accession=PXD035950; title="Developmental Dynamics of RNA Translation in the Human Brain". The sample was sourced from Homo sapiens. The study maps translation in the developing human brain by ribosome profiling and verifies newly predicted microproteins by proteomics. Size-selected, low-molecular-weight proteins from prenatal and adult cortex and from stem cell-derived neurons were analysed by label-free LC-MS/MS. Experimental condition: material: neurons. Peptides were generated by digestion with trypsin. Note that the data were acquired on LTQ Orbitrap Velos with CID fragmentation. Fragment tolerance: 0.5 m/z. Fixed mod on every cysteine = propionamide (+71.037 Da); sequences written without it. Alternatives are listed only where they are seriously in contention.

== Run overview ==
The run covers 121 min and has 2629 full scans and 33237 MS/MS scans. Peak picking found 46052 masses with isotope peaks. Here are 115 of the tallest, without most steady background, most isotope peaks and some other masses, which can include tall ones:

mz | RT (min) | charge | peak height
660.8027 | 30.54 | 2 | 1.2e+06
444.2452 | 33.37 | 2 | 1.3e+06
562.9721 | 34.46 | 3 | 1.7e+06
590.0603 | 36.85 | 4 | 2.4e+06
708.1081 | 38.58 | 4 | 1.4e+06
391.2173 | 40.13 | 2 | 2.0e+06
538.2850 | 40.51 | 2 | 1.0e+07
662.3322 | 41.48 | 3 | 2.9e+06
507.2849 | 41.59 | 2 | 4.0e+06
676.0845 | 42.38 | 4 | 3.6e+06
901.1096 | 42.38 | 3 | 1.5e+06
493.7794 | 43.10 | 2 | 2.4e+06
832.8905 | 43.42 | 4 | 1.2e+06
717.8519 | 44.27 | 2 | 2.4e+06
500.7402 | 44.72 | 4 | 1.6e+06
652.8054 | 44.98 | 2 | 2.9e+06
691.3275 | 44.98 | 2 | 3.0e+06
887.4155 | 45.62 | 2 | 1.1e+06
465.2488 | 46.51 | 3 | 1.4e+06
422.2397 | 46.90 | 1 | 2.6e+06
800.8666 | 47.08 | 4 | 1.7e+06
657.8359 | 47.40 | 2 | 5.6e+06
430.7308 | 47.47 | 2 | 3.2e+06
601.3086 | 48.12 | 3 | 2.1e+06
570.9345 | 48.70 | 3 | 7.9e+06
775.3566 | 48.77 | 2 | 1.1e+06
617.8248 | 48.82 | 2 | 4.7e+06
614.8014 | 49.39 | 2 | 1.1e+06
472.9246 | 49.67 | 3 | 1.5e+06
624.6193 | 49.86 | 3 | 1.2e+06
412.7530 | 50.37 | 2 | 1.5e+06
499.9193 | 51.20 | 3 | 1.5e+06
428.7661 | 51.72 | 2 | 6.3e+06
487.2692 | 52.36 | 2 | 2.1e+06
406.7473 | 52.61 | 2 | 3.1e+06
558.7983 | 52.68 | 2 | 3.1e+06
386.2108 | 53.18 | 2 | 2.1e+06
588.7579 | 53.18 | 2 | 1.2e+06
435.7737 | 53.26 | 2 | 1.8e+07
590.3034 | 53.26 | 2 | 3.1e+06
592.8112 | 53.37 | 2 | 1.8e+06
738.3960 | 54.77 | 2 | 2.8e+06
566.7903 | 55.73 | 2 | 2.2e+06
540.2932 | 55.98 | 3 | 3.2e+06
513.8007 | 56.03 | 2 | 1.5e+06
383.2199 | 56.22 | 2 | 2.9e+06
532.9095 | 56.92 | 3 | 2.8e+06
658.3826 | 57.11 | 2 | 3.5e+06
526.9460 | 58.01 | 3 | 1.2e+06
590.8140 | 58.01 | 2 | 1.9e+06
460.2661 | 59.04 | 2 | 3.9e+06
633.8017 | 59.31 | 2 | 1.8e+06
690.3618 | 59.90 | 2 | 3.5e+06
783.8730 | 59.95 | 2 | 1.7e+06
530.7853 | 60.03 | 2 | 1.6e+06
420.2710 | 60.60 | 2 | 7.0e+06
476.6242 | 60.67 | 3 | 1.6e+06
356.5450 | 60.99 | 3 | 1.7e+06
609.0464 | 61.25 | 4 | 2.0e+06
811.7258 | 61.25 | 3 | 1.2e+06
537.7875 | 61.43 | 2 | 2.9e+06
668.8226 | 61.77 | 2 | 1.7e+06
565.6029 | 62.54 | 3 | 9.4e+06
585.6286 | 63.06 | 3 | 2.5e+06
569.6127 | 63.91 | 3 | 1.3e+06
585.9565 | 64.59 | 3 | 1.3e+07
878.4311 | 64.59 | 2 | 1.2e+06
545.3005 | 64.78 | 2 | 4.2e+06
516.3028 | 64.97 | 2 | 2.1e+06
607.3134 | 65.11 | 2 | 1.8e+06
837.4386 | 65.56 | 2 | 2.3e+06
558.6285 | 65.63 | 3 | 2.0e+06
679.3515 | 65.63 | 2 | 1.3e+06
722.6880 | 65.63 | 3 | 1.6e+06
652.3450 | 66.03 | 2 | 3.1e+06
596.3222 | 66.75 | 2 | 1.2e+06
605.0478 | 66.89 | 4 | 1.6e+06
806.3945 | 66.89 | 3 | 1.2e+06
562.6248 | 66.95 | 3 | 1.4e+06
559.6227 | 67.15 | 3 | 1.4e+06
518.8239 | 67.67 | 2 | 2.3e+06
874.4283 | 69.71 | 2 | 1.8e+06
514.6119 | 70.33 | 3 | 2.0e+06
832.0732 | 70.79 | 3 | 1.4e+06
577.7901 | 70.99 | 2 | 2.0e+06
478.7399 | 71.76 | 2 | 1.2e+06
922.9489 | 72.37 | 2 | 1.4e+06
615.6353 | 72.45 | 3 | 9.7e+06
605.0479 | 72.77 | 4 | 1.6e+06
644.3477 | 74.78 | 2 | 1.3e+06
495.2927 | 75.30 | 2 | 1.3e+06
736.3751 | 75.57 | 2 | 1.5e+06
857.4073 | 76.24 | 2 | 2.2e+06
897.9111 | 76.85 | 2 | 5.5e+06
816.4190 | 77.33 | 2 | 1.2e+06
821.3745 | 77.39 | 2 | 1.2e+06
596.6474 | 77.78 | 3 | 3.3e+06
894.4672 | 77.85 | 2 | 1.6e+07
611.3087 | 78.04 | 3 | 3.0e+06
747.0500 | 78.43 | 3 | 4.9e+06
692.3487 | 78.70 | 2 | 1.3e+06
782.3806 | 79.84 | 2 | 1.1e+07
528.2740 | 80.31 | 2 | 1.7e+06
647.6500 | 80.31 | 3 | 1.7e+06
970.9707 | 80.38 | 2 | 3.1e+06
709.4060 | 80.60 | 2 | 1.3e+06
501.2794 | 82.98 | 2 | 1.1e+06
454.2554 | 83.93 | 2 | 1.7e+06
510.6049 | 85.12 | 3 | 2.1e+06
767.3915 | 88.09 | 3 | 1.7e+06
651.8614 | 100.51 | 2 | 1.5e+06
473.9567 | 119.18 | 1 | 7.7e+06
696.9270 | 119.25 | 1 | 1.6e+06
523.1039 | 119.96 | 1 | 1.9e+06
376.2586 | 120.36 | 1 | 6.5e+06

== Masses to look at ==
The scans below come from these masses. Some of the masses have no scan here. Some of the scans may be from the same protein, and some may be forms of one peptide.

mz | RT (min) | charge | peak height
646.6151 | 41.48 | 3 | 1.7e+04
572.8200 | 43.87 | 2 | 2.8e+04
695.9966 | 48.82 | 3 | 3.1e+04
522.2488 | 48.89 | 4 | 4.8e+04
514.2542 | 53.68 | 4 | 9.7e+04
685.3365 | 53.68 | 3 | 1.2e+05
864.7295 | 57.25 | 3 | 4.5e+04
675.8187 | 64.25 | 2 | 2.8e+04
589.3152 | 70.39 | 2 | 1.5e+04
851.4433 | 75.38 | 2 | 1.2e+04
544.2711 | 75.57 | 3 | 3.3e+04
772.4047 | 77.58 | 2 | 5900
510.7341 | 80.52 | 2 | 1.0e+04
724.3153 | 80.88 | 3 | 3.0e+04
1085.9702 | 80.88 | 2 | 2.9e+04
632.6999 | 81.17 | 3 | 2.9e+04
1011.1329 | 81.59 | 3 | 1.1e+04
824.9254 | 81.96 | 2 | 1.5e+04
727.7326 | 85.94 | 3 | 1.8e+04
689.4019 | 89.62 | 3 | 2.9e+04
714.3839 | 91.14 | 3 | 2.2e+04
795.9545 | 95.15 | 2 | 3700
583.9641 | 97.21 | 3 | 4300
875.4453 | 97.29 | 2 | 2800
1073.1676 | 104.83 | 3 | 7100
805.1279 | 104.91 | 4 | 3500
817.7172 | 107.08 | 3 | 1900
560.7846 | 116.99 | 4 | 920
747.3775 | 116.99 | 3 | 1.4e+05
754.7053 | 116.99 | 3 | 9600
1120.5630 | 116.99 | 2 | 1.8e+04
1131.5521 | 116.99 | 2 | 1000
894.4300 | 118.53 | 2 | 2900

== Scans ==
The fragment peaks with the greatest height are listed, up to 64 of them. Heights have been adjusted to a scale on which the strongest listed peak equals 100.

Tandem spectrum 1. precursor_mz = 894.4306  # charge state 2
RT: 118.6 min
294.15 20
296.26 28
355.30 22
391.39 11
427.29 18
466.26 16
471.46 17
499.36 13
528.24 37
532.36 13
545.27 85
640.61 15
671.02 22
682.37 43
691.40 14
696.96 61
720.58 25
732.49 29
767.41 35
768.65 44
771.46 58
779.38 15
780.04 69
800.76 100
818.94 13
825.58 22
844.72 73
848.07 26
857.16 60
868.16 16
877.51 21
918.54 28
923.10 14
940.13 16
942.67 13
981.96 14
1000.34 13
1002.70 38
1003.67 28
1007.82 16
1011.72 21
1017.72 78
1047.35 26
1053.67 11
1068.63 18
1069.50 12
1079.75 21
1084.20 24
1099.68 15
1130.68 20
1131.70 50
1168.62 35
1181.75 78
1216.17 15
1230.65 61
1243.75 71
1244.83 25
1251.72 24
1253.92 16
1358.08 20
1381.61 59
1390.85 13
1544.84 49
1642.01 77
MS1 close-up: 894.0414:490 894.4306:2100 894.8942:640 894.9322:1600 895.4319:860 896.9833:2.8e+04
Sequences that fit:
- GADPGM[Oxidation]PEPTVLSLLW[Dioxidation]G: 80%
- GADP[Oxidation]GMPEPTVLSLLW[Dioxidation]G: 10%
The doubt is over which residue is modified.
Protein: Mitochondrial import receptor subunit TOM7 homolog (TOMM7, Q9P0U1)
Explained peaks (top candidate):
- b6, 545.27
- y9, 1017.72
- b12, 1181.75
- y11, 1243.75
- b14, 1381.61
- b8, 771.46
- y14, 1544.84
- y11 13C, 1244.83
- y6, 720.58
- y2, 294.15
- b11, 1068.63
- y12, 1390.85
- b11 13C, 1069.50

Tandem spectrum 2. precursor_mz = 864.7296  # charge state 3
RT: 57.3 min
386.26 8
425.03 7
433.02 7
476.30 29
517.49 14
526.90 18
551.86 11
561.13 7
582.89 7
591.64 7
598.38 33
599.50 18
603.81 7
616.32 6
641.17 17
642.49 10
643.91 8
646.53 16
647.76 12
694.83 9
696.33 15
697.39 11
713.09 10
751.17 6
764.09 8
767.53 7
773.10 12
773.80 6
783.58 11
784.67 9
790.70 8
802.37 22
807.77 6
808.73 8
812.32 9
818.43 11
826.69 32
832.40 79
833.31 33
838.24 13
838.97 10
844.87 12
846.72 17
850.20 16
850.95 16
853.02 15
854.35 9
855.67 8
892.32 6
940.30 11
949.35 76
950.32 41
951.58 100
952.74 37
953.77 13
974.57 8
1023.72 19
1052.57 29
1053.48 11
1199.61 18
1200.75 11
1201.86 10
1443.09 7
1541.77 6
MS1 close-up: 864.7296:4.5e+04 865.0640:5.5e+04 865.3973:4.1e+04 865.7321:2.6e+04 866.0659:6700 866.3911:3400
Sequences that fit:
- TSS[Phospho]PRSPPSSSEIFTPAHEENVR: 25%
- TSSPRS[Phospho]PPSSSEIFTPAHEENVR: 20%
- TSSPRSPPS[Phospho]SSEIFTPAHEENVR: 15%
- TSSPRSPPSSS[Phospho]EIFTPAHEENVR: 10%
- another sequence or form: 30%
The doubt is over which residue is modified.
Protein: Mapk-regulated corepressor-interacting protein 1 (MCRIP1, C9JLW8), if the peptide is right
Explained peaks (top candidate):
- y8, 951.58
- parent-H3PO4³⁺, 832.40
- y17²⁺, 949.35
- y8 13C, 952.74
- b6-H3PO4, 598.38
- y9, 1052.57
- y8²⁺, 476.30
- y21³⁺, 802.37
- y10, 1199.61
- y9²⁺, 526.90
- b12²⁺, 641.17
- y5, 646.53
- b6, 696.33
- y4, 517.49
- y9 13C, 1053.48
- y10 13C, 1200.75
- y6, 783.58
- y7, 854.35
- y14²⁺, 808.73

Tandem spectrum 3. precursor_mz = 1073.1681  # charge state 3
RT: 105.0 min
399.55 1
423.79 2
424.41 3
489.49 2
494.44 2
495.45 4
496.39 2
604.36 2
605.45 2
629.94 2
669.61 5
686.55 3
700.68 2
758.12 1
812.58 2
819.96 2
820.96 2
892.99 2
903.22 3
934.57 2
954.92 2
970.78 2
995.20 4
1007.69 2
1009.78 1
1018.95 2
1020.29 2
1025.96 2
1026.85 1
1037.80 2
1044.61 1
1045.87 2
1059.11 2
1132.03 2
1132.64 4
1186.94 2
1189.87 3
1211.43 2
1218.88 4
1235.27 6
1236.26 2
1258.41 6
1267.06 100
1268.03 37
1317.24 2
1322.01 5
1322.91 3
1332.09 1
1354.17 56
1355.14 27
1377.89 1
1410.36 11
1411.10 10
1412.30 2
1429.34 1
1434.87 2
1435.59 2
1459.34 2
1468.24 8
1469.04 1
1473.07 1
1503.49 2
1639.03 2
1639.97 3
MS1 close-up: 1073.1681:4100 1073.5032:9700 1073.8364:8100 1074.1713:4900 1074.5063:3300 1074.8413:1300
Sequences that fit:
- AAAANLCPGDVILAIDGFGTESM[Oxidation]THADAQDR: 90%
Protein: Isoform 2 of PDZ and LIM domain protein 3 (PDLIM3, Q53GG5-2) (or a close relative)
Explained peaks:
- y24²⁺, 1267.06
- y26²⁺, 1410.36
- b7, 686.55
- y22²⁺, 1189.87
- y15²⁺, 819.96
- y5, 604.36
- y4, 489.49

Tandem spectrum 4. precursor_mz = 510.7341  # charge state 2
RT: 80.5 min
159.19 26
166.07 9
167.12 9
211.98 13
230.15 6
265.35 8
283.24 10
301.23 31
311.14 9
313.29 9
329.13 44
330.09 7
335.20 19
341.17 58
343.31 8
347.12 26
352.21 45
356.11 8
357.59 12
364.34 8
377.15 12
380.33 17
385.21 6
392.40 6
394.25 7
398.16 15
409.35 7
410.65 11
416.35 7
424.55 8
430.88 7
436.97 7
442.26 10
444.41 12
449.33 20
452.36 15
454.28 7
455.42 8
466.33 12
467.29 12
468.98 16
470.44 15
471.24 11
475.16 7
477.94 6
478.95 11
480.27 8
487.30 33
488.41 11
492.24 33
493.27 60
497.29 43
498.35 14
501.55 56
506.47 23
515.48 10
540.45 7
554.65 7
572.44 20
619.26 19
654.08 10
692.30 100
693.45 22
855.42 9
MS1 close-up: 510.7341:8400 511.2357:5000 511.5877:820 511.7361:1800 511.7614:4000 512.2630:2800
Sequences that fit:
- ATGVWGPWM[Oxidation]: 99%
Protein: Arylsulfatase B (ARSB, P15848)
Explained peaks:
- y5, 692.30
- parent-H2O²⁺, 501.55
- y2, 352.21
- b4, 329.13
- b5-H2O, 497.29
- immonium W, 159.19
- y4, 506.47
- y5 13C, 693.45
- b6, 572.44
- y3, 449.33
- b5-H2O 13C, 498.35
- b5, 515.48
- b8, 855.42
- y1, 166.07
- b3, 230.15

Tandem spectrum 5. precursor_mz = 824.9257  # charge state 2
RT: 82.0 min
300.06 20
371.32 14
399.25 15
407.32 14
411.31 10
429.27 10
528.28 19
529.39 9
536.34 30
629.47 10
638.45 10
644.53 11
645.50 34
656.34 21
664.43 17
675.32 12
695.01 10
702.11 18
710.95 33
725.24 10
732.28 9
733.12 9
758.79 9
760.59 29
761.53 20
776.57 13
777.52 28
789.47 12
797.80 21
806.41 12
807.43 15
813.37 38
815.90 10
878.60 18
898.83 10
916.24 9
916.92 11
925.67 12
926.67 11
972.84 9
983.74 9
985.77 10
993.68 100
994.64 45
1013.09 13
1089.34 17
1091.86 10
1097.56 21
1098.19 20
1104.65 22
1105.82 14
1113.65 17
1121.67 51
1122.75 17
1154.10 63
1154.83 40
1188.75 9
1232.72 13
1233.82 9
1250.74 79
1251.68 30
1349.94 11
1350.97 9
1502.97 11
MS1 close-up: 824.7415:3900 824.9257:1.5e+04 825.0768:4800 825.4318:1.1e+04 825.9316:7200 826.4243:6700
Sequences that fit:
- GELVEKTKDLEEMK: 99%
Protein: Centrosomal protein of 83 kDa (CEP83, Q9Y592)
Explained peaks:
- y8, 993.68
- y10, 1250.74
- y9, 1121.67
- y8 13C, 994.64
- y4, 536.34
- y10 13C, 1251.68
- y9-NH3, 1104.65
- b6, 656.34
- b3, 300.06
- b5, 528.28
- b10, 1113.65
- y9 13C, 1122.75
- b4, 399.25
- y3, 407.32
- y9-NH3 13C, 1105.82
- a4, 371.32
- y10-H2O, 1232.72
- y11²⁺, 675.32
- b13, 1502.97
- y11, 1349.94
- parent-H2O²⁺, 815.90
- b6-H2O, 638.45
- y12²⁺, 732.28
- y11 13C, 1350.97
- y10-H2O 13C, 1233.82

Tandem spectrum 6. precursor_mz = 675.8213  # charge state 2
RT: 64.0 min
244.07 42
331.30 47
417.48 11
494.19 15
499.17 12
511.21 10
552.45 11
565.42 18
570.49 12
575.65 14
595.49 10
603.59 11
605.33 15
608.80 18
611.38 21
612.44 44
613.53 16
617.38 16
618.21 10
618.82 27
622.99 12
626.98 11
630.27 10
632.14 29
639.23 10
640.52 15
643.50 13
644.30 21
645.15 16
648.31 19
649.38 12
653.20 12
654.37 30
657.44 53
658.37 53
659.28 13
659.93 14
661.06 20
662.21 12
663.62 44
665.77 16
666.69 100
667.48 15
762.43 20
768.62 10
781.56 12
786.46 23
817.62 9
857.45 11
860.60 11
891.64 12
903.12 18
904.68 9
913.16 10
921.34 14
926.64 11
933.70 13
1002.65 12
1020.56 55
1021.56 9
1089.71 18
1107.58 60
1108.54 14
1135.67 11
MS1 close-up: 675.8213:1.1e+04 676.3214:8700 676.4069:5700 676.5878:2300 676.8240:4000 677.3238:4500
Sequences that fit:
- LAGAWASEAYSPQ: 99%
Protein: Cytochrome c oxidase subunit 7A2-like, mitochondrial (COX7A2L, O14548)
Explained peaks:
- parent-H2O²⁺, 666.69
- b11, 1107.58
- b10, 1020.56
- b7, 657.44
- y3, 331.30
- y2, 244.07
- b8, 786.46
- y5, 565.42
- y4, 494.19
- b11 13C, 1108.54
- y7, 781.56
- b6, 570.49
- b9, 857.45
- b6-H2O, 552.45
- b10 13C, 1021.56

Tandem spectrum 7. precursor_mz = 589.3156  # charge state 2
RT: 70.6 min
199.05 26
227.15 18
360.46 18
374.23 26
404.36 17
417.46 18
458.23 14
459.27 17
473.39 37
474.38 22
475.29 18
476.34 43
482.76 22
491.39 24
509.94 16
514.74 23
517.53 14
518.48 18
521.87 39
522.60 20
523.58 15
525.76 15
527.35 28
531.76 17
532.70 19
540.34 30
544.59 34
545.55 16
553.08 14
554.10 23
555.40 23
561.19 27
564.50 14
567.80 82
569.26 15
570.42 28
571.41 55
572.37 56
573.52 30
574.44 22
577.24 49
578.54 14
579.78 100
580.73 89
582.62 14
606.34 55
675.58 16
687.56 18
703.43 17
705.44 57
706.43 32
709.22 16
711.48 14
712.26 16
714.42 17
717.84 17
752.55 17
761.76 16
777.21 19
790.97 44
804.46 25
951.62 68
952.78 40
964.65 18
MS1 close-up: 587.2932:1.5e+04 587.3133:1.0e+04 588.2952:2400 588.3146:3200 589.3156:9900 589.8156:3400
Sequences that fit:
- LIFVVDSNDR: 99%
Protein: ADP-ribosylation factor 4 (ARF4, P18085) (or a close relative)
Explained peaks:
- y8, 951.62
- y6, 705.44
- b5, 572.37
- y5, 606.34
- y8²⁺, 476.34
- y8 13C, 952.78
- b4, 473.39
- y6 13C, 706.43
- b3, 374.23
- y7, 804.46
- y4, 491.39
- b6, 687.56
- b2, 227.15
- y3, 404.36

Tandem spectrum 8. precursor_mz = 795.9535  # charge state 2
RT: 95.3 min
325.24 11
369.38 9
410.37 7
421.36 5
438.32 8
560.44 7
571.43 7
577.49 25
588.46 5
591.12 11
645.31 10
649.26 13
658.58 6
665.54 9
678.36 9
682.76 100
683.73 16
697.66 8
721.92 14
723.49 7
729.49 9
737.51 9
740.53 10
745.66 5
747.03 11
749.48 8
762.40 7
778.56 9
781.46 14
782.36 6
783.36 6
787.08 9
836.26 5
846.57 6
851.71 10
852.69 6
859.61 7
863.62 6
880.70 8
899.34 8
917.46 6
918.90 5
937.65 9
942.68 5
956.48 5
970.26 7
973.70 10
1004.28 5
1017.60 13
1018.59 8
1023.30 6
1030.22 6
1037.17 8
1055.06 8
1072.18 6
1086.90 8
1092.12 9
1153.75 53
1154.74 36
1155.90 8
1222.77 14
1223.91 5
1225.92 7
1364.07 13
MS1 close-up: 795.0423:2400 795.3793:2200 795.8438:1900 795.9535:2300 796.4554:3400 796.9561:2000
Sequences that fit:
- LNPLPNPSYLLPPR: 40%
- another sequence or form: 60%
Protein: Alpha-internexin (INA, Q16352), if the peptide is right
Explained peaks:
- y12²⁺, 682.76
- y10, 1153.75
- y10 13C, 1154.74
- y5-H2O or y10²⁺, 577.49
- b11, 1222.77
- y12, 1364.07
- b6, 649.26
- b3, 325.24
- y6-H2O, 740.53
- y3, 369.38
- b7-NH3, 729.49
- parent-H2O²⁺, 787.08
- b4, 438.32
- a4, 410.37
- b11 13C, 1223.91
- b4-NH3, 421.36
- y8, 942.68

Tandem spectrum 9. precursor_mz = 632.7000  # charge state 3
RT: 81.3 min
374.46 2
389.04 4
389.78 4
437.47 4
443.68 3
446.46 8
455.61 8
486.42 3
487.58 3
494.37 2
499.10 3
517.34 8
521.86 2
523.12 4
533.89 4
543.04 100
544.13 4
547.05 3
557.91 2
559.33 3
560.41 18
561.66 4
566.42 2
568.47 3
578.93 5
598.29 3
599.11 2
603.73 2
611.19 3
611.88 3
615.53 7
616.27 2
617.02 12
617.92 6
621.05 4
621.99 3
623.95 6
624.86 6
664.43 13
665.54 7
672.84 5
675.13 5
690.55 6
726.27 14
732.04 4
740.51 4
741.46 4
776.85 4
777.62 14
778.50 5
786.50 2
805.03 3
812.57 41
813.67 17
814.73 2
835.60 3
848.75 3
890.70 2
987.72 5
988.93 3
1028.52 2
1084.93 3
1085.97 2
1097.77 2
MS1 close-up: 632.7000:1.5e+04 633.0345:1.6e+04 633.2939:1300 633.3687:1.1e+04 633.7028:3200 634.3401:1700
Sequences that fit:
- KPVVSTEAPPIIFATPTK: 99%
Protein: Cytochrome c oxidase subunit 7A2-like, mitochondrial (COX7A2L, O14548)
Explained peaks:
- y10²⁺, 543.04
- b8, 812.57
- b11²⁺, 560.41
- b8 13C, 813.67
- b14²⁺, 726.27
- y7, 777.62
- y6, 664.43
- b12²⁺, 617.02
- b9²⁺, 455.61
- y5, 517.34
- y6 13C, 665.54
- y7 13C, 778.50
- y9, 987.72
- y8, 890.70

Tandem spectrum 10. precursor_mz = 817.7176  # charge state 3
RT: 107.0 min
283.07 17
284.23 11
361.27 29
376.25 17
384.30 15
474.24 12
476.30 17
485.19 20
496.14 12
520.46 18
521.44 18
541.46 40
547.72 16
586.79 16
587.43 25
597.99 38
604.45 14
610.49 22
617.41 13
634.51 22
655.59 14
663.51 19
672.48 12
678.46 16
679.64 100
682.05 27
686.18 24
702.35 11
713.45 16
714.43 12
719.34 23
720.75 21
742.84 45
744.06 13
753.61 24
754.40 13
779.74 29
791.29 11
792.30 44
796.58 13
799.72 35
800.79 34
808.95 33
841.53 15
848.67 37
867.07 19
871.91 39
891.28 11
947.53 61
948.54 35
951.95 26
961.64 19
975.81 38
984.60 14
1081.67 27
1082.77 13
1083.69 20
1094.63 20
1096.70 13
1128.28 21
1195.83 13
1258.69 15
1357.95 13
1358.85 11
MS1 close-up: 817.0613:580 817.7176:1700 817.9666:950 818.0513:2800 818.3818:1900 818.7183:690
Sequences that fit:
- LEGDDNPVQLIYFVEDQDGER: 99%
Protein: UPF0606 protein KIAA1549 (KIAA1549, Q9HCM3)
Explained peaks:
- b12²⁺, 679.64
- y8, 947.53
- y12²⁺, 742.84
- b10²⁺, 541.46
- b11²⁺, 597.99
- y8 13C, 948.54
- y3, 361.27
- b10, 1081.67
- y11²⁺, 686.18
- y6, 719.34
- y9, 1094.63
- b15²⁺, 867.07
- y16²⁺, 961.64
- y4, 476.30
- a7, 713.45
- y5, 604.45
- b10 13C, 1082.77
- y6-NH3, 702.35

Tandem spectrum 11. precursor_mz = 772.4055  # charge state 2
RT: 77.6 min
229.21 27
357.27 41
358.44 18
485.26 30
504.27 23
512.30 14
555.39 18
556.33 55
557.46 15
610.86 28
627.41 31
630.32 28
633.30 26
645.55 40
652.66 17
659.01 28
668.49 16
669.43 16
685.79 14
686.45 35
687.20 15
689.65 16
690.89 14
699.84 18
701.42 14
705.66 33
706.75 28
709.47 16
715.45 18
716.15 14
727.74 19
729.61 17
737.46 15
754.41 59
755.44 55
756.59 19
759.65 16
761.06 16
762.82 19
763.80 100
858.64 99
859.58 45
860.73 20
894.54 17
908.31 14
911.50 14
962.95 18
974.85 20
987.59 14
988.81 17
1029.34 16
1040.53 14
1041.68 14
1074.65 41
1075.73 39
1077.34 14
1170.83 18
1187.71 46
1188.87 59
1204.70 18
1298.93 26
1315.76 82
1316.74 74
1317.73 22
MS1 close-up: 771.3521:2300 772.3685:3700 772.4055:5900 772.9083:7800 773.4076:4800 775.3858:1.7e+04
Sequences that fit:
- INLESEPQEFKPI: 99%
Protein: Isoform 2 of PDZ and LIM domain protein 3 (PDLIM3, Q53GG5-2) (or a close relative)
Explained peaks:
- parent-H2O²⁺, 763.80
- y7, 858.64
- b11, 1315.76
- y11, 1316.74
- b10, 1187.71
- y7 13C, 859.58
- y9, 1074.65
- y3, 357.27
- b6, 686.45
- y2, 229.21
- y4, 504.27
- y11 13C, 1317.73
- b8-NH3, 894.54
- b6-NH3, 669.43
- b6-H2O, 668.49
- b9, 1040.53
- y8, 987.59
- b8, 911.50
- y12²⁺, 716.15

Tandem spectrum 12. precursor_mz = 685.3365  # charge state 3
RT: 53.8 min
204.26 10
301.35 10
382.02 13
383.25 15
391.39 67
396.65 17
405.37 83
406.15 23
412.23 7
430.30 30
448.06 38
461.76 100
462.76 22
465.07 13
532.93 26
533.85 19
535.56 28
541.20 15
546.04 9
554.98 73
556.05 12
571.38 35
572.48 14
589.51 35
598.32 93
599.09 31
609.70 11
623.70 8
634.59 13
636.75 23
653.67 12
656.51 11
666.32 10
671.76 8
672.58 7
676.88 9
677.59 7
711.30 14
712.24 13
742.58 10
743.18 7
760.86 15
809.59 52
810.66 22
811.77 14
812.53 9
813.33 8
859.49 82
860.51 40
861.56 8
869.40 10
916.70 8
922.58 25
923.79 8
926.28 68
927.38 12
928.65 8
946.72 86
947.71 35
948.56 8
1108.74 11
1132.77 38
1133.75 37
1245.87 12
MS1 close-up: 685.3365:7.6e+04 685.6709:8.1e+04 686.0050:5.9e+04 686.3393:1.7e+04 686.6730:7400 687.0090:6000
Sequences that fit:
- IDRGETHLWSPQVSEDGK: 99%
Protein: Isoform 2 of PDZ and LIM domain protein 3 (PDLIM3, Q53GG5-2) (or a close relative)
Explained peaks:
- y12³⁺ or b8²⁺, 461.76
- b10²⁺, 598.32
- y9, 946.72
- b7²⁺, 405.37
- y8, 859.49
- b9²⁺, 554.98
- b16²⁺, 926.28
- b7, 809.59
- y8 13C, 860.51
- y10, 1132.77
- y4, 448.06
- y9 13C, 947.71
- b10-H2O²⁺, 589.51
- b5, 571.38
- y4-H2O or y8²⁺, 430.30
- y5, 535.56
- b8, 922.58
- b7 13C, 810.66
- b13²⁺, 760.86
- b5 13C, 572.48
- b12²⁺, 711.30
- y6, 634.59
- y9-H2O²⁺, 465.07
- y7²⁺, 382.02
- y11, 1245.87
- y16³⁺, 609.70
- b9, 1108.74
- y3-H2O, 301.35
- y2, 204.26
- y13²⁺, 742.58
- b9-H2O²⁺, 546.04
- y11²⁺, 623.70

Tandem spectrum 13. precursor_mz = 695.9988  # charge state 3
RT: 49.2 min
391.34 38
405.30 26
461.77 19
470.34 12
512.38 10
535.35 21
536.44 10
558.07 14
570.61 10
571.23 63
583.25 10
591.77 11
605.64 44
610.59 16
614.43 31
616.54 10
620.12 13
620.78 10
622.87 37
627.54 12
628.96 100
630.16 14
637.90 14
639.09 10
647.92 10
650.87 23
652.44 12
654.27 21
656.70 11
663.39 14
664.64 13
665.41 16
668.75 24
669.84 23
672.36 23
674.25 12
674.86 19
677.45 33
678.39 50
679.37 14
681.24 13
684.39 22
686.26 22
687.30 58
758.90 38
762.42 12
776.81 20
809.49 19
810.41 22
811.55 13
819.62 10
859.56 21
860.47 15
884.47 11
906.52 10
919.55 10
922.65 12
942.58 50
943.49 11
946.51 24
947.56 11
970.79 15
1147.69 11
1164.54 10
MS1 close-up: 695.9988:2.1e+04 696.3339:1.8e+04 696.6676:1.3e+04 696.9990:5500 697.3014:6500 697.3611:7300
Against scan 12, this peptide measures about 31.99 Da heavier. The peaks in common include that scan's b7, b7²⁺, b8, y5, y8 and y9. Shifted by that mass, divided by the ion's charge: that scan's b10²⁺ to 614.43, y10 to 1164.54.
Sequences that fit:
- IDRGETHLW[Dioxidation]SPQVSEDGK: 90%
Protein: Isoform 2 of PDZ and LIM domain protein 3 (PDLIM3, Q53GG5-2) (or a close relative)
Explained peaks:
- b5 or b9²⁺, 571.23
- b10-H2O²⁺, 605.64
- b10²⁺, 614.43
- b7²⁺, 405.30
- y9, 946.51
- b6, 672.36
- y5, 535.35
- y8, 859.56
- b7, 809.49
- b8²⁺, 461.77
- b17²⁺, 970.79
- b8, 922.65
- y7, 762.42
- b15²⁺, 884.47
- y9 13C, 947.56
- y10, 1164.54

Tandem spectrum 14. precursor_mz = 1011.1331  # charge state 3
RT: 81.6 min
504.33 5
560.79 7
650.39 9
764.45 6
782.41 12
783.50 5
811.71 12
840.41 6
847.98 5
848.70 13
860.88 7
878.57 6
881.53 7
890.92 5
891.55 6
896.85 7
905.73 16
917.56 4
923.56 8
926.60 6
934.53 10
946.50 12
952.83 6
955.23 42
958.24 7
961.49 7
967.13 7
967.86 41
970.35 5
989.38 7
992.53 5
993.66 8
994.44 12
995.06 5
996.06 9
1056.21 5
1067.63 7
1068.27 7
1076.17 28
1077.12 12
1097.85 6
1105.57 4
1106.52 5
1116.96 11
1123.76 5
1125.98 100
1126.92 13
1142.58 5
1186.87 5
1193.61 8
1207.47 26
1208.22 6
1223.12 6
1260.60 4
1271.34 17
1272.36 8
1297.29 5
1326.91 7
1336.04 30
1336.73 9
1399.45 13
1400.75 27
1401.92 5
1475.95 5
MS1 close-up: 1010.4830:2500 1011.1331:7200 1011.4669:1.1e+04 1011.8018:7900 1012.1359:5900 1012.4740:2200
Sequences that fit:
- IADNHTPKELGMEEEDVIEVYQEQTGG: 90%
Protein: Small ubiquitin-related modifier 1 (SUMO1, P63165)
Explained peaks:
- b20²⁺, 1125.98
- b17²⁺, 955.23
- b23²⁺, 1336.04
- b19²⁺, 1076.17
- b21²⁺, 1207.47
- b22²⁺, 1271.34
- b16²⁺ or y24-H2O³⁺, 905.73
- b24²⁺, 1399.45
- y7, 782.41
- b20-H2O²⁺ or b20-NH3²⁺, 1116.96
- y8, 881.53
- b9-NH3, 989.38
- y10-NH3, 1106.52
- y9-H2O, 992.53
- y10-H2O, 1105.57

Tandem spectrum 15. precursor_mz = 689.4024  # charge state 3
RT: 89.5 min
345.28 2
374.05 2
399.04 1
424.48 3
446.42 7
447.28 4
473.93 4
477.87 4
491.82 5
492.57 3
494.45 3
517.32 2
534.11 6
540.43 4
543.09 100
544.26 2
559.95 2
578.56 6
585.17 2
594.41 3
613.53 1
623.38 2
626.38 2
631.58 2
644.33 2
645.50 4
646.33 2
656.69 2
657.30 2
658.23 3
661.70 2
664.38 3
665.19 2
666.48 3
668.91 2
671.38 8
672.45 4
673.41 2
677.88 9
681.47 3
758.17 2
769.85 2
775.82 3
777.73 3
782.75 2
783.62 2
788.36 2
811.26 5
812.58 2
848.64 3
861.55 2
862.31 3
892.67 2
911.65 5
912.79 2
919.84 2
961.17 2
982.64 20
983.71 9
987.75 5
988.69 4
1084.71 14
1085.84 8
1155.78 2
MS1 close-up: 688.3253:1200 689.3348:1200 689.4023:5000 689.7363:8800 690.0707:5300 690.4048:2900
Against scan 9, this peptide measures about 170.11 Da heavier. The peaks in common include that scan's y9 and y10²⁺. Shifted by that mass, divided by the ion's charge: that scan's b8 to 982.64 (b10 here), b9²⁺ to 540.43 (b11²⁺ here), b11²⁺ to 645.50 (b13²⁺ here), b14²⁺ to 811.26 (b16²⁺ here).
Sequences that fit:
- GLKPVVSTEAPPIIFATPTK: 99%
Protein: Cytochrome c oxidase subunit 7A2-like, mitochondrial (COX7A2L, O14548)
Explained peaks:
- y10²⁺, 543.09
- b10, 982.64
- y10, 1084.71
- b10 13C, 983.71
- y10 13C, 1085.84
- y4, 446.42
- y11²⁺, 578.56
- b9, 911.65
- y9, 987.75
- b16²⁺, 811.26
- b11²⁺, 540.43
- y9 13C, 988.69
- b13²⁺, 645.50
- y9²⁺, 494.45
- b7, 681.47
- y11, 1155.78
- b9 13C, 912.79

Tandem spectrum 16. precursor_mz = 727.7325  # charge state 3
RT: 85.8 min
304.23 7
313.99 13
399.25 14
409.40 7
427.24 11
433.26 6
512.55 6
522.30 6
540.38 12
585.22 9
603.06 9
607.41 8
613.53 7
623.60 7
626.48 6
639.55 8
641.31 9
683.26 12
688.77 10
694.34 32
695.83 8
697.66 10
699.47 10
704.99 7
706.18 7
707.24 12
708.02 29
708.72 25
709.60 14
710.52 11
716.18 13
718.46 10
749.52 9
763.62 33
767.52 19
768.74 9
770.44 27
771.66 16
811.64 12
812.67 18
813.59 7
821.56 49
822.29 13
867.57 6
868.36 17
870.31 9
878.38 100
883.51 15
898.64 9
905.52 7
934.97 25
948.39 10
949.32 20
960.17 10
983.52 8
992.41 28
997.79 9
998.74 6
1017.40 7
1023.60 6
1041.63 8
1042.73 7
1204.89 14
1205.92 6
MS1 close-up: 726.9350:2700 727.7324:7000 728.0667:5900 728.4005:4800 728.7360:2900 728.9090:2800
Sequences that fit:
- IIAQLSHSFADIPFQAGLPR: 99%
Protein: Protein DBF4 homolog B (DBF4B, Q8NFT6)
Explained peaks:
- y16²⁺, 878.38
- y15²⁺, 821.56
- b7, 763.62
- b13²⁺, 697.66
- y6, 641.31
- b6, 626.48
- y8-H2O, 867.57
- b5-NH3, 522.30

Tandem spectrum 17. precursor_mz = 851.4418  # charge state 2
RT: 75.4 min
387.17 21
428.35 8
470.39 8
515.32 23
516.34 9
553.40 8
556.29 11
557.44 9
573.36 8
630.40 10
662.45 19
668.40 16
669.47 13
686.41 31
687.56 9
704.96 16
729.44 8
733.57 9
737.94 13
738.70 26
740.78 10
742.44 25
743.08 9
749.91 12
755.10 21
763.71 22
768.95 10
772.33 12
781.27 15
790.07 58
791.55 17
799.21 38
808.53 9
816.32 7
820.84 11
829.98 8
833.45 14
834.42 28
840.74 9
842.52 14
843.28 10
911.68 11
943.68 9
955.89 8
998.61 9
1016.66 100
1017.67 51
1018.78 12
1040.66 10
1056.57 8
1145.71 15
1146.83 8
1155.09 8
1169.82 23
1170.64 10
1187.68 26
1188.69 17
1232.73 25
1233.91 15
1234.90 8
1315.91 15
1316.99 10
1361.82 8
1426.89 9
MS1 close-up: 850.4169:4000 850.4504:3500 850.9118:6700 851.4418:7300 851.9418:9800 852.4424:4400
Against scan 11, the neutral mass is about 158.07 Da heavier. The peaks in common include scan 11's b6, b8, b9 and b10. Shifted by that mass: scan 11's y3 to 515.32 (y5 here), y4 to 662.45 (y6 here), y7 to 1016.66 (y9 here), y8 to 1145.71 (y10 here), y9 to 1232.73 (y11 here).
Sequences that fit:
- INLESEPQEFKPIGT: 99%
Protein: Isoform 2 of PDZ and LIM domain protein 3 (PDLIM3, Q53GG5-2) (or a close relative)
Explained peaks:
- y9, 1016.66
- y9 13C, 1017.67
- b6, 686.41
- b10, 1187.68
- y11, 1232.73
- y5, 515.32
- y6, 662.45
- y7, 791.55
- b10 13C, 1188.69
- b6-H2O, 668.40
- y11 13C, 1233.91
- y10, 1145.71
- parent-H2O²⁺, 842.52
- y13²⁺, 737.94
- b8, 911.68
- b9, 1040.66
- y9-H2O, 998.61
- b6 13C, 687.56
- b5, 557.44
- y5 13C, 516.34
- y10²⁺, 573.36
- y12, 1361.82
- y10 13C, 1146.83
- b4, 470.39

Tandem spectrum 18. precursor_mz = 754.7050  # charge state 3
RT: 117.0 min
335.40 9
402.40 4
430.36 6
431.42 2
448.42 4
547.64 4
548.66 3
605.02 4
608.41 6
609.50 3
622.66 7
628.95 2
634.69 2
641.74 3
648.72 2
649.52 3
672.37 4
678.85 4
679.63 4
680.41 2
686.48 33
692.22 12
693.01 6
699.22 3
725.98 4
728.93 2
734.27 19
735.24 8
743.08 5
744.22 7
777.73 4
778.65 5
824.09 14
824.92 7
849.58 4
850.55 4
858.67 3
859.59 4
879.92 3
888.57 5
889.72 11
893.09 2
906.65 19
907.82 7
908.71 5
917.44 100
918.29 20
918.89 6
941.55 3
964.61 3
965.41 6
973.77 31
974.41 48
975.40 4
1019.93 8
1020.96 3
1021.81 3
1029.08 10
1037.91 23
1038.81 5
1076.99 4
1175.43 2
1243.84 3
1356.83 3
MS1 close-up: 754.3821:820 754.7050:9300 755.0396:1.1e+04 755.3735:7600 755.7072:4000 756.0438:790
Sequences that fit:
- TSQIGESFEEILEETVISTK with a sodium ion in place of a proton (+21.982 Da); the site is not settled: 90%
Protein: Alpha-internexin (INA, Q16352)
Explained peaks:
- b7-NH3, 686.48
- y17²⁺, 973.77
- y18²⁺, 1037.91
- y8, 906.65
- y14²⁺, 824.09
- y8-NH3, 889.72
- y3, 335.40
- y9, 1019.93
- y8 13C, 907.82
- y7, 777.73
- y4, 448.42
- y5, 547.64
- b15²⁺, 858.67
- y9 13C, 1020.96
- b12, 1356.83
- y6, 648.72

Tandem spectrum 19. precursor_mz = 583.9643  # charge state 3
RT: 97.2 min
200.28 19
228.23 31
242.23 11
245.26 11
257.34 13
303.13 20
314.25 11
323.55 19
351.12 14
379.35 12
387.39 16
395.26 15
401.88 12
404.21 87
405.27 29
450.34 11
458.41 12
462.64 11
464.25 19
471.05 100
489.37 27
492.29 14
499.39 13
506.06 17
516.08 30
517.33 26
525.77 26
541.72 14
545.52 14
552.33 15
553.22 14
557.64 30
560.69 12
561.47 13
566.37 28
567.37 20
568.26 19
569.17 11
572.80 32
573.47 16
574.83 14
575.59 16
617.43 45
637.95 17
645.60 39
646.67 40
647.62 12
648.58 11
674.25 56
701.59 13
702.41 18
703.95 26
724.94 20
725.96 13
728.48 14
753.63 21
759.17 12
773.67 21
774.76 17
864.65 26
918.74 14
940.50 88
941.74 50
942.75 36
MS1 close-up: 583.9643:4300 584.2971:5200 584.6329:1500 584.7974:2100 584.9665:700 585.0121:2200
Sequences that fit:
- TNEIQDYLQQLTGAR: 99%
Protein: Glutaredoxin-1 (GLRX, P35754)
Explained peaks:
- y4, 404.21
- b11²⁺, 674.25
- b10²⁺, 617.43
- y11²⁺, 646.67
- y6, 645.60
- y2-H2O, 228.23
- y4 13C, 405.27
- b8²⁺, 489.37
- y5, 517.33
- y7, 773.67
- y3, 303.13
- y6²⁺, 323.55
- y7²⁺ or y4-NH3, 387.39
- y5-H2O, 499.39
- b6, 701.59
- b4, 458.41

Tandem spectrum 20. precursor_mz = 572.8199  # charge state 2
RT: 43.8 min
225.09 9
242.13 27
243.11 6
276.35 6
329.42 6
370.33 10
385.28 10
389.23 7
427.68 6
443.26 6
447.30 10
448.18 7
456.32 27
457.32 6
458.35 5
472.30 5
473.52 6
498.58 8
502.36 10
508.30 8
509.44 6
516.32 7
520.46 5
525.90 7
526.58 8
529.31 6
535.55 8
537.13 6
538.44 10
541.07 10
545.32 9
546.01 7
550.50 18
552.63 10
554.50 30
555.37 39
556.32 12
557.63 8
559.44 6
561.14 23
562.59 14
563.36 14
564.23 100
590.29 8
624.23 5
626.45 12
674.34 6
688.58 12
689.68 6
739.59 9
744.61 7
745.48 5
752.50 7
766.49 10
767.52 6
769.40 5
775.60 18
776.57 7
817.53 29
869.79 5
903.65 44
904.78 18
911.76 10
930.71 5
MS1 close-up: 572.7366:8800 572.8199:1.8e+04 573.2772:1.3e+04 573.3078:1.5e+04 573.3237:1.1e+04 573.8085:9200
Sequences that fit:
- LQQSGELLTR: 99%
Protein: Glutaredoxin-1 (GLRX, P35754)
Explained peaks:
- parent-H2O²⁺, 564.23
- y8, 903.65
- b2, 242.13
- y7, 775.60
- y8 13C, 904.78
- b6-NH3, 626.45
- y6, 688.58
- y4, 502.36
- b3, 370.33
- b2-NH3, 225.09
- b7-NH3, 739.59
- y7 13C, 776.57
- y3, 389.23
- y6 13C, 689.68
- y2, 276.35
- b8, 869.79

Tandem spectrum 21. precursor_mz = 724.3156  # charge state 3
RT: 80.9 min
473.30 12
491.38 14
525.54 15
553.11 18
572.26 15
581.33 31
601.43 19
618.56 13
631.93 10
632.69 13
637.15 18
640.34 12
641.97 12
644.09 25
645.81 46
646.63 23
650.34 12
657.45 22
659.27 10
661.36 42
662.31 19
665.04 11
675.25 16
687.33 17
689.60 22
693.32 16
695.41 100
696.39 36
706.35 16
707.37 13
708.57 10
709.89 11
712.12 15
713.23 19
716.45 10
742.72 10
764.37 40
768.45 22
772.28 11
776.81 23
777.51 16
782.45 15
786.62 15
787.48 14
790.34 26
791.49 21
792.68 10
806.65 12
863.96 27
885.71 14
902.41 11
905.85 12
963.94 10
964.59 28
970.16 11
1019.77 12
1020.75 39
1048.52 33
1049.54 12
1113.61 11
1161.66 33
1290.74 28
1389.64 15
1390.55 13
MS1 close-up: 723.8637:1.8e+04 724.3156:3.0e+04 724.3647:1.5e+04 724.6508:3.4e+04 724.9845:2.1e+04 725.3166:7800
Compared with scan 14, the neutral mass is about 860.45 Da lighter. Shared peaks include scan 14's y7. Shifted by that mass, divided by the ion's charge: scan 14's b19²⁺ to 645.81 (b11²⁺ here), b20²⁺ to 695.41 (b12²⁺ here), b23²⁺ to 905.85 (b15²⁺ here).
Sequences that fit:
- ELGM[Oxidation]EEEDVIEVYQEQTGG: 90%
Protein: Small ubiquitin-related modifier 1 (SUMO1, P63165)
Explained peaks:
- b12²⁺, 695.41
- b11²⁺, 645.81
- b10, 1161.66
- b9 or b18²⁺, 1048.52
- b10²⁺, 581.33
- b11, 1290.74
- y6-H2O, 601.43
- b12, 1389.64
- y7, 782.45
- y5, 491.38
- b12 13C, 1390.55
- y5-H2O, 473.30
- b15²⁺, 905.85

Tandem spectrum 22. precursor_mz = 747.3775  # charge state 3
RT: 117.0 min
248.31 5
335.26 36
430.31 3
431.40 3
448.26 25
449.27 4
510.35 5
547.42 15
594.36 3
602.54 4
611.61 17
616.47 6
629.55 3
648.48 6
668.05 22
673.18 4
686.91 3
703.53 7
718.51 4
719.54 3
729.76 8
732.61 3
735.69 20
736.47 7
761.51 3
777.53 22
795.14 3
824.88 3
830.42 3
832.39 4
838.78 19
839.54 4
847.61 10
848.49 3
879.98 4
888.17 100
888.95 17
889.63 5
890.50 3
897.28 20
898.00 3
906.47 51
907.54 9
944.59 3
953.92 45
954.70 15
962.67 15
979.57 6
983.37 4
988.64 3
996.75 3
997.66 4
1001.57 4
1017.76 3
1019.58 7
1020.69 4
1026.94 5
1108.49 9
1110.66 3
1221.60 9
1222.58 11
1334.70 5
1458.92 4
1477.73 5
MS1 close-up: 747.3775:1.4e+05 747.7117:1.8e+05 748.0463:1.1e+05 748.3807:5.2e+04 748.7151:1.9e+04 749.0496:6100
Compared with scan 18, the neutral mass is about 21.98 Da lighter. The peaks in common include that scan's y3, y4, y5, y6, y7, y8 and y9. Shifted by that mass, divided by the ion's charge: scan 18's b12 to 1334.70, b15²⁺ to 847.61, y17²⁺ to 962.67.
Sequences that fit:
- TSQIGESFEEILEETVISTK: 99%
Protein: Alpha-internexin (INA, Q16352)
Explained peaks:
- b16-H2O²⁺, 888.17
- y8, 906.47
- b17²⁺, 953.92
- y3, 335.26
- y4, 448.26
- y7, 777.53
- b12²⁺, 668.05
- b16²⁺ or y16-H2O²⁺, 897.28
- b11²⁺, 611.61
- y17²⁺, 962.67
- y5, 547.42
- b15²⁺, 847.61
- b11, 1221.60
- b10, 1108.49
- y8 13C, 907.54
- y9, 1019.58
- b6, 616.47
- b9, 979.57
- y6, 648.48
- y9²⁺, 510.35
- b12, 1334.70
- y2, 248.31
- y9 13C, 1020.69
- y9-H2O, 1001.57
- b8-H2O, 832.39
- y4 13C, 449.27
- y12-H2O²⁺, 686.91
- b17-H2O²⁺, 944.59
- b13²⁺, 732.61

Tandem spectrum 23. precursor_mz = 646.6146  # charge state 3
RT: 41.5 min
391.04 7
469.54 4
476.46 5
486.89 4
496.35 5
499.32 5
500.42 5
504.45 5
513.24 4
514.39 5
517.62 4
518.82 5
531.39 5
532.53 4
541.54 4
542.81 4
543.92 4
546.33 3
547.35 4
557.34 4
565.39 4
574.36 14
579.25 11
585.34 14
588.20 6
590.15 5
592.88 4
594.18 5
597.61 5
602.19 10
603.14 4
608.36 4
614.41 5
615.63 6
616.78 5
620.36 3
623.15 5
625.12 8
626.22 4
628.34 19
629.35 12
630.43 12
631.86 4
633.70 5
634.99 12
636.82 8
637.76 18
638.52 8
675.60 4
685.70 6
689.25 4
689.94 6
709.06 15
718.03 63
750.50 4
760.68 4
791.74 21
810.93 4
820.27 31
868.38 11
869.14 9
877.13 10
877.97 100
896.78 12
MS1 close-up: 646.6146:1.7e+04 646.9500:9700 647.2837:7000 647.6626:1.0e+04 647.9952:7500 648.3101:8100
Sequences that fit:
- AIDGFGTESM[Oxidation]THADAQDR: 98%
Protein: Isoform 2 of PDZ and LIM domain protein 3 (PDLIM3, Q53GG5-2) (or a close relative)
Explained peaks:
- y13²⁺, 718.03
- y15²⁺, 820.27
- y14²⁺, 791.74
- y10²⁺, 574.36
- y16³⁺, 585.34
- y16-H2O²⁺, 868.38

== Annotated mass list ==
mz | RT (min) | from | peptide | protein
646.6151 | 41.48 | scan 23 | AIDGFGTESM[Oxidation]THADAQDR | PDLIM3 (or a close relative)
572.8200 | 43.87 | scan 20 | LQQSGELLTR | GLRX
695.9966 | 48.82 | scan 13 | IDRGETHLW[Dioxidation]SPQVSEDGK | PDLIM3 (or a close relative)
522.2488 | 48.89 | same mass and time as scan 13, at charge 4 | IDRGETHLW[Dioxidation]SPQVSEDGK | PDLIM3 (or a close relative)
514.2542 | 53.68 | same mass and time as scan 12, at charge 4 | IDRGETHLWSPQVSEDGK | PDLIM3 (or a close relative)
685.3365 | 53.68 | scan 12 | IDRGETHLWSPQVSEDGK | PDLIM3 (or a close relative)
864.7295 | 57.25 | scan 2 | TSS[Phospho]PRSPPSSSEIFTPAHEENVR (only a guess) | MCRIP1, if the peptide is right
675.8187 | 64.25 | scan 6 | LAGAWASEAYSPQ | COX7A2L
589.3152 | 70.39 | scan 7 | LIFVVDSNDR | ARF4 (or a close relative)
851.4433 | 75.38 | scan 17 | INLESEPQEFKPIGT | PDLIM3 (or a close relative)
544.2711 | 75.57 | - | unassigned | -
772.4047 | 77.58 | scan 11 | INLESEPQEFKPI | PDLIM3 (or a close relative)
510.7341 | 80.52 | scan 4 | ATGVWGPWM[Oxidation] | ARSB
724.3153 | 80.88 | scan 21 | ELGM[Oxidation]EEEDVIEVYQEQTGG | SUMO1
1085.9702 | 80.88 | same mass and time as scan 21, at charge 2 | ELGM[Oxidation]EEEDVIEVYQEQTGG | SUMO1
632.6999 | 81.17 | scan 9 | KPVVSTEAPPIIFATPTK | COX7A2L
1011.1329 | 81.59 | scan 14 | IADNHTPKELGMEEEDVIEVYQEQTGG | SUMO1
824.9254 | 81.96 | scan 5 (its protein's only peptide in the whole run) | GELVEKTKDLEEMK | CEP83 (rests on one peptide)
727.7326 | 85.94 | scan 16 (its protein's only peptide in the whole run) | IIAQLSHSFADIPFQAGLPR | DBF4B (rests on one peptide)
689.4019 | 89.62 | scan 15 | GLKPVVSTEAPPIIFATPTK | COX7A2L
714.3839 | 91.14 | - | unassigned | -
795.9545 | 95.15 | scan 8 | LNPLPNPSYLLPPR (only a guess) | INA, if the peptide is right
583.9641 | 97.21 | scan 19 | TNEIQDYLQQLTGAR | GLRX
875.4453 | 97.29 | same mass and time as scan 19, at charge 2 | TNEIQDYLQQLTGAR | GLRX
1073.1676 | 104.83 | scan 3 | AAAANLCPGDVILAIDGFGTESM[Oxidation]THADAQDR | PDLIM3 (or a close relative)
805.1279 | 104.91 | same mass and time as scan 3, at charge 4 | AAAANLCPGDVILAIDGFGTESM[Oxidation]THADAQDR | PDLIM3 (or a close relative)
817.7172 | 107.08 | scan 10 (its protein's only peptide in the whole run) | LEGDDNPVQLIYFVEDQDGER | KIAA1549 (rests on one peptide)
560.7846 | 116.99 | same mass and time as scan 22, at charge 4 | TSQIGESFEEILEETVISTK | INA
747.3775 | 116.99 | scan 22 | TSQIGESFEEILEETVISTK | INA
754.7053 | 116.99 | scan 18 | TSQIGESFEEILEETVISTK plus a sodium ion in place of a proton (+21.982 Da), site not determined | INA
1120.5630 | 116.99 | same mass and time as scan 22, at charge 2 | TSQIGESFEEILEETVISTK | INA
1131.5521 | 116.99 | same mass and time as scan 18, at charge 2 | TSQIGESFEEILEETVISTK + a sodium ion in place of a proton (+21.982 Da) (site open) | INA
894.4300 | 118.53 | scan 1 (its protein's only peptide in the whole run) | GADPGM[Oxidation]PEPTVLSLLW[Dioxidation]G (site uncertain) | TOMM7 (rests on one peptide)

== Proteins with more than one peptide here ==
- Scans 3, 11, 12, 13, 17 and 23: 5 peptides of Isoform 2 of PDZ and LIM domain protein 3 (PDLIM3, Q53GG5-2). These scans cover residues 38-68, 80-97 and 103-117 of its 316 residues. Each could also come from a close relative.
- Scans 6, 9 and 15: 3 peptides of Cytochrome c oxidase subunit 7A2-like, mitochondrial (COX7A2L, O14548). These scans cover residues 12-44 of its 114 residues.
- Scans 14 and 21: 2 peptides of Small ubiquitin-related modifier 1 (SUMO1, P63165). These scans cover residues 71-97 of its 101 residues.
- Scans 19 and 20: 2 peptides of Glutaredoxin-1 (GLRX, P35754). These scans cover residues 54-68 and 89-98 of its 106 residues.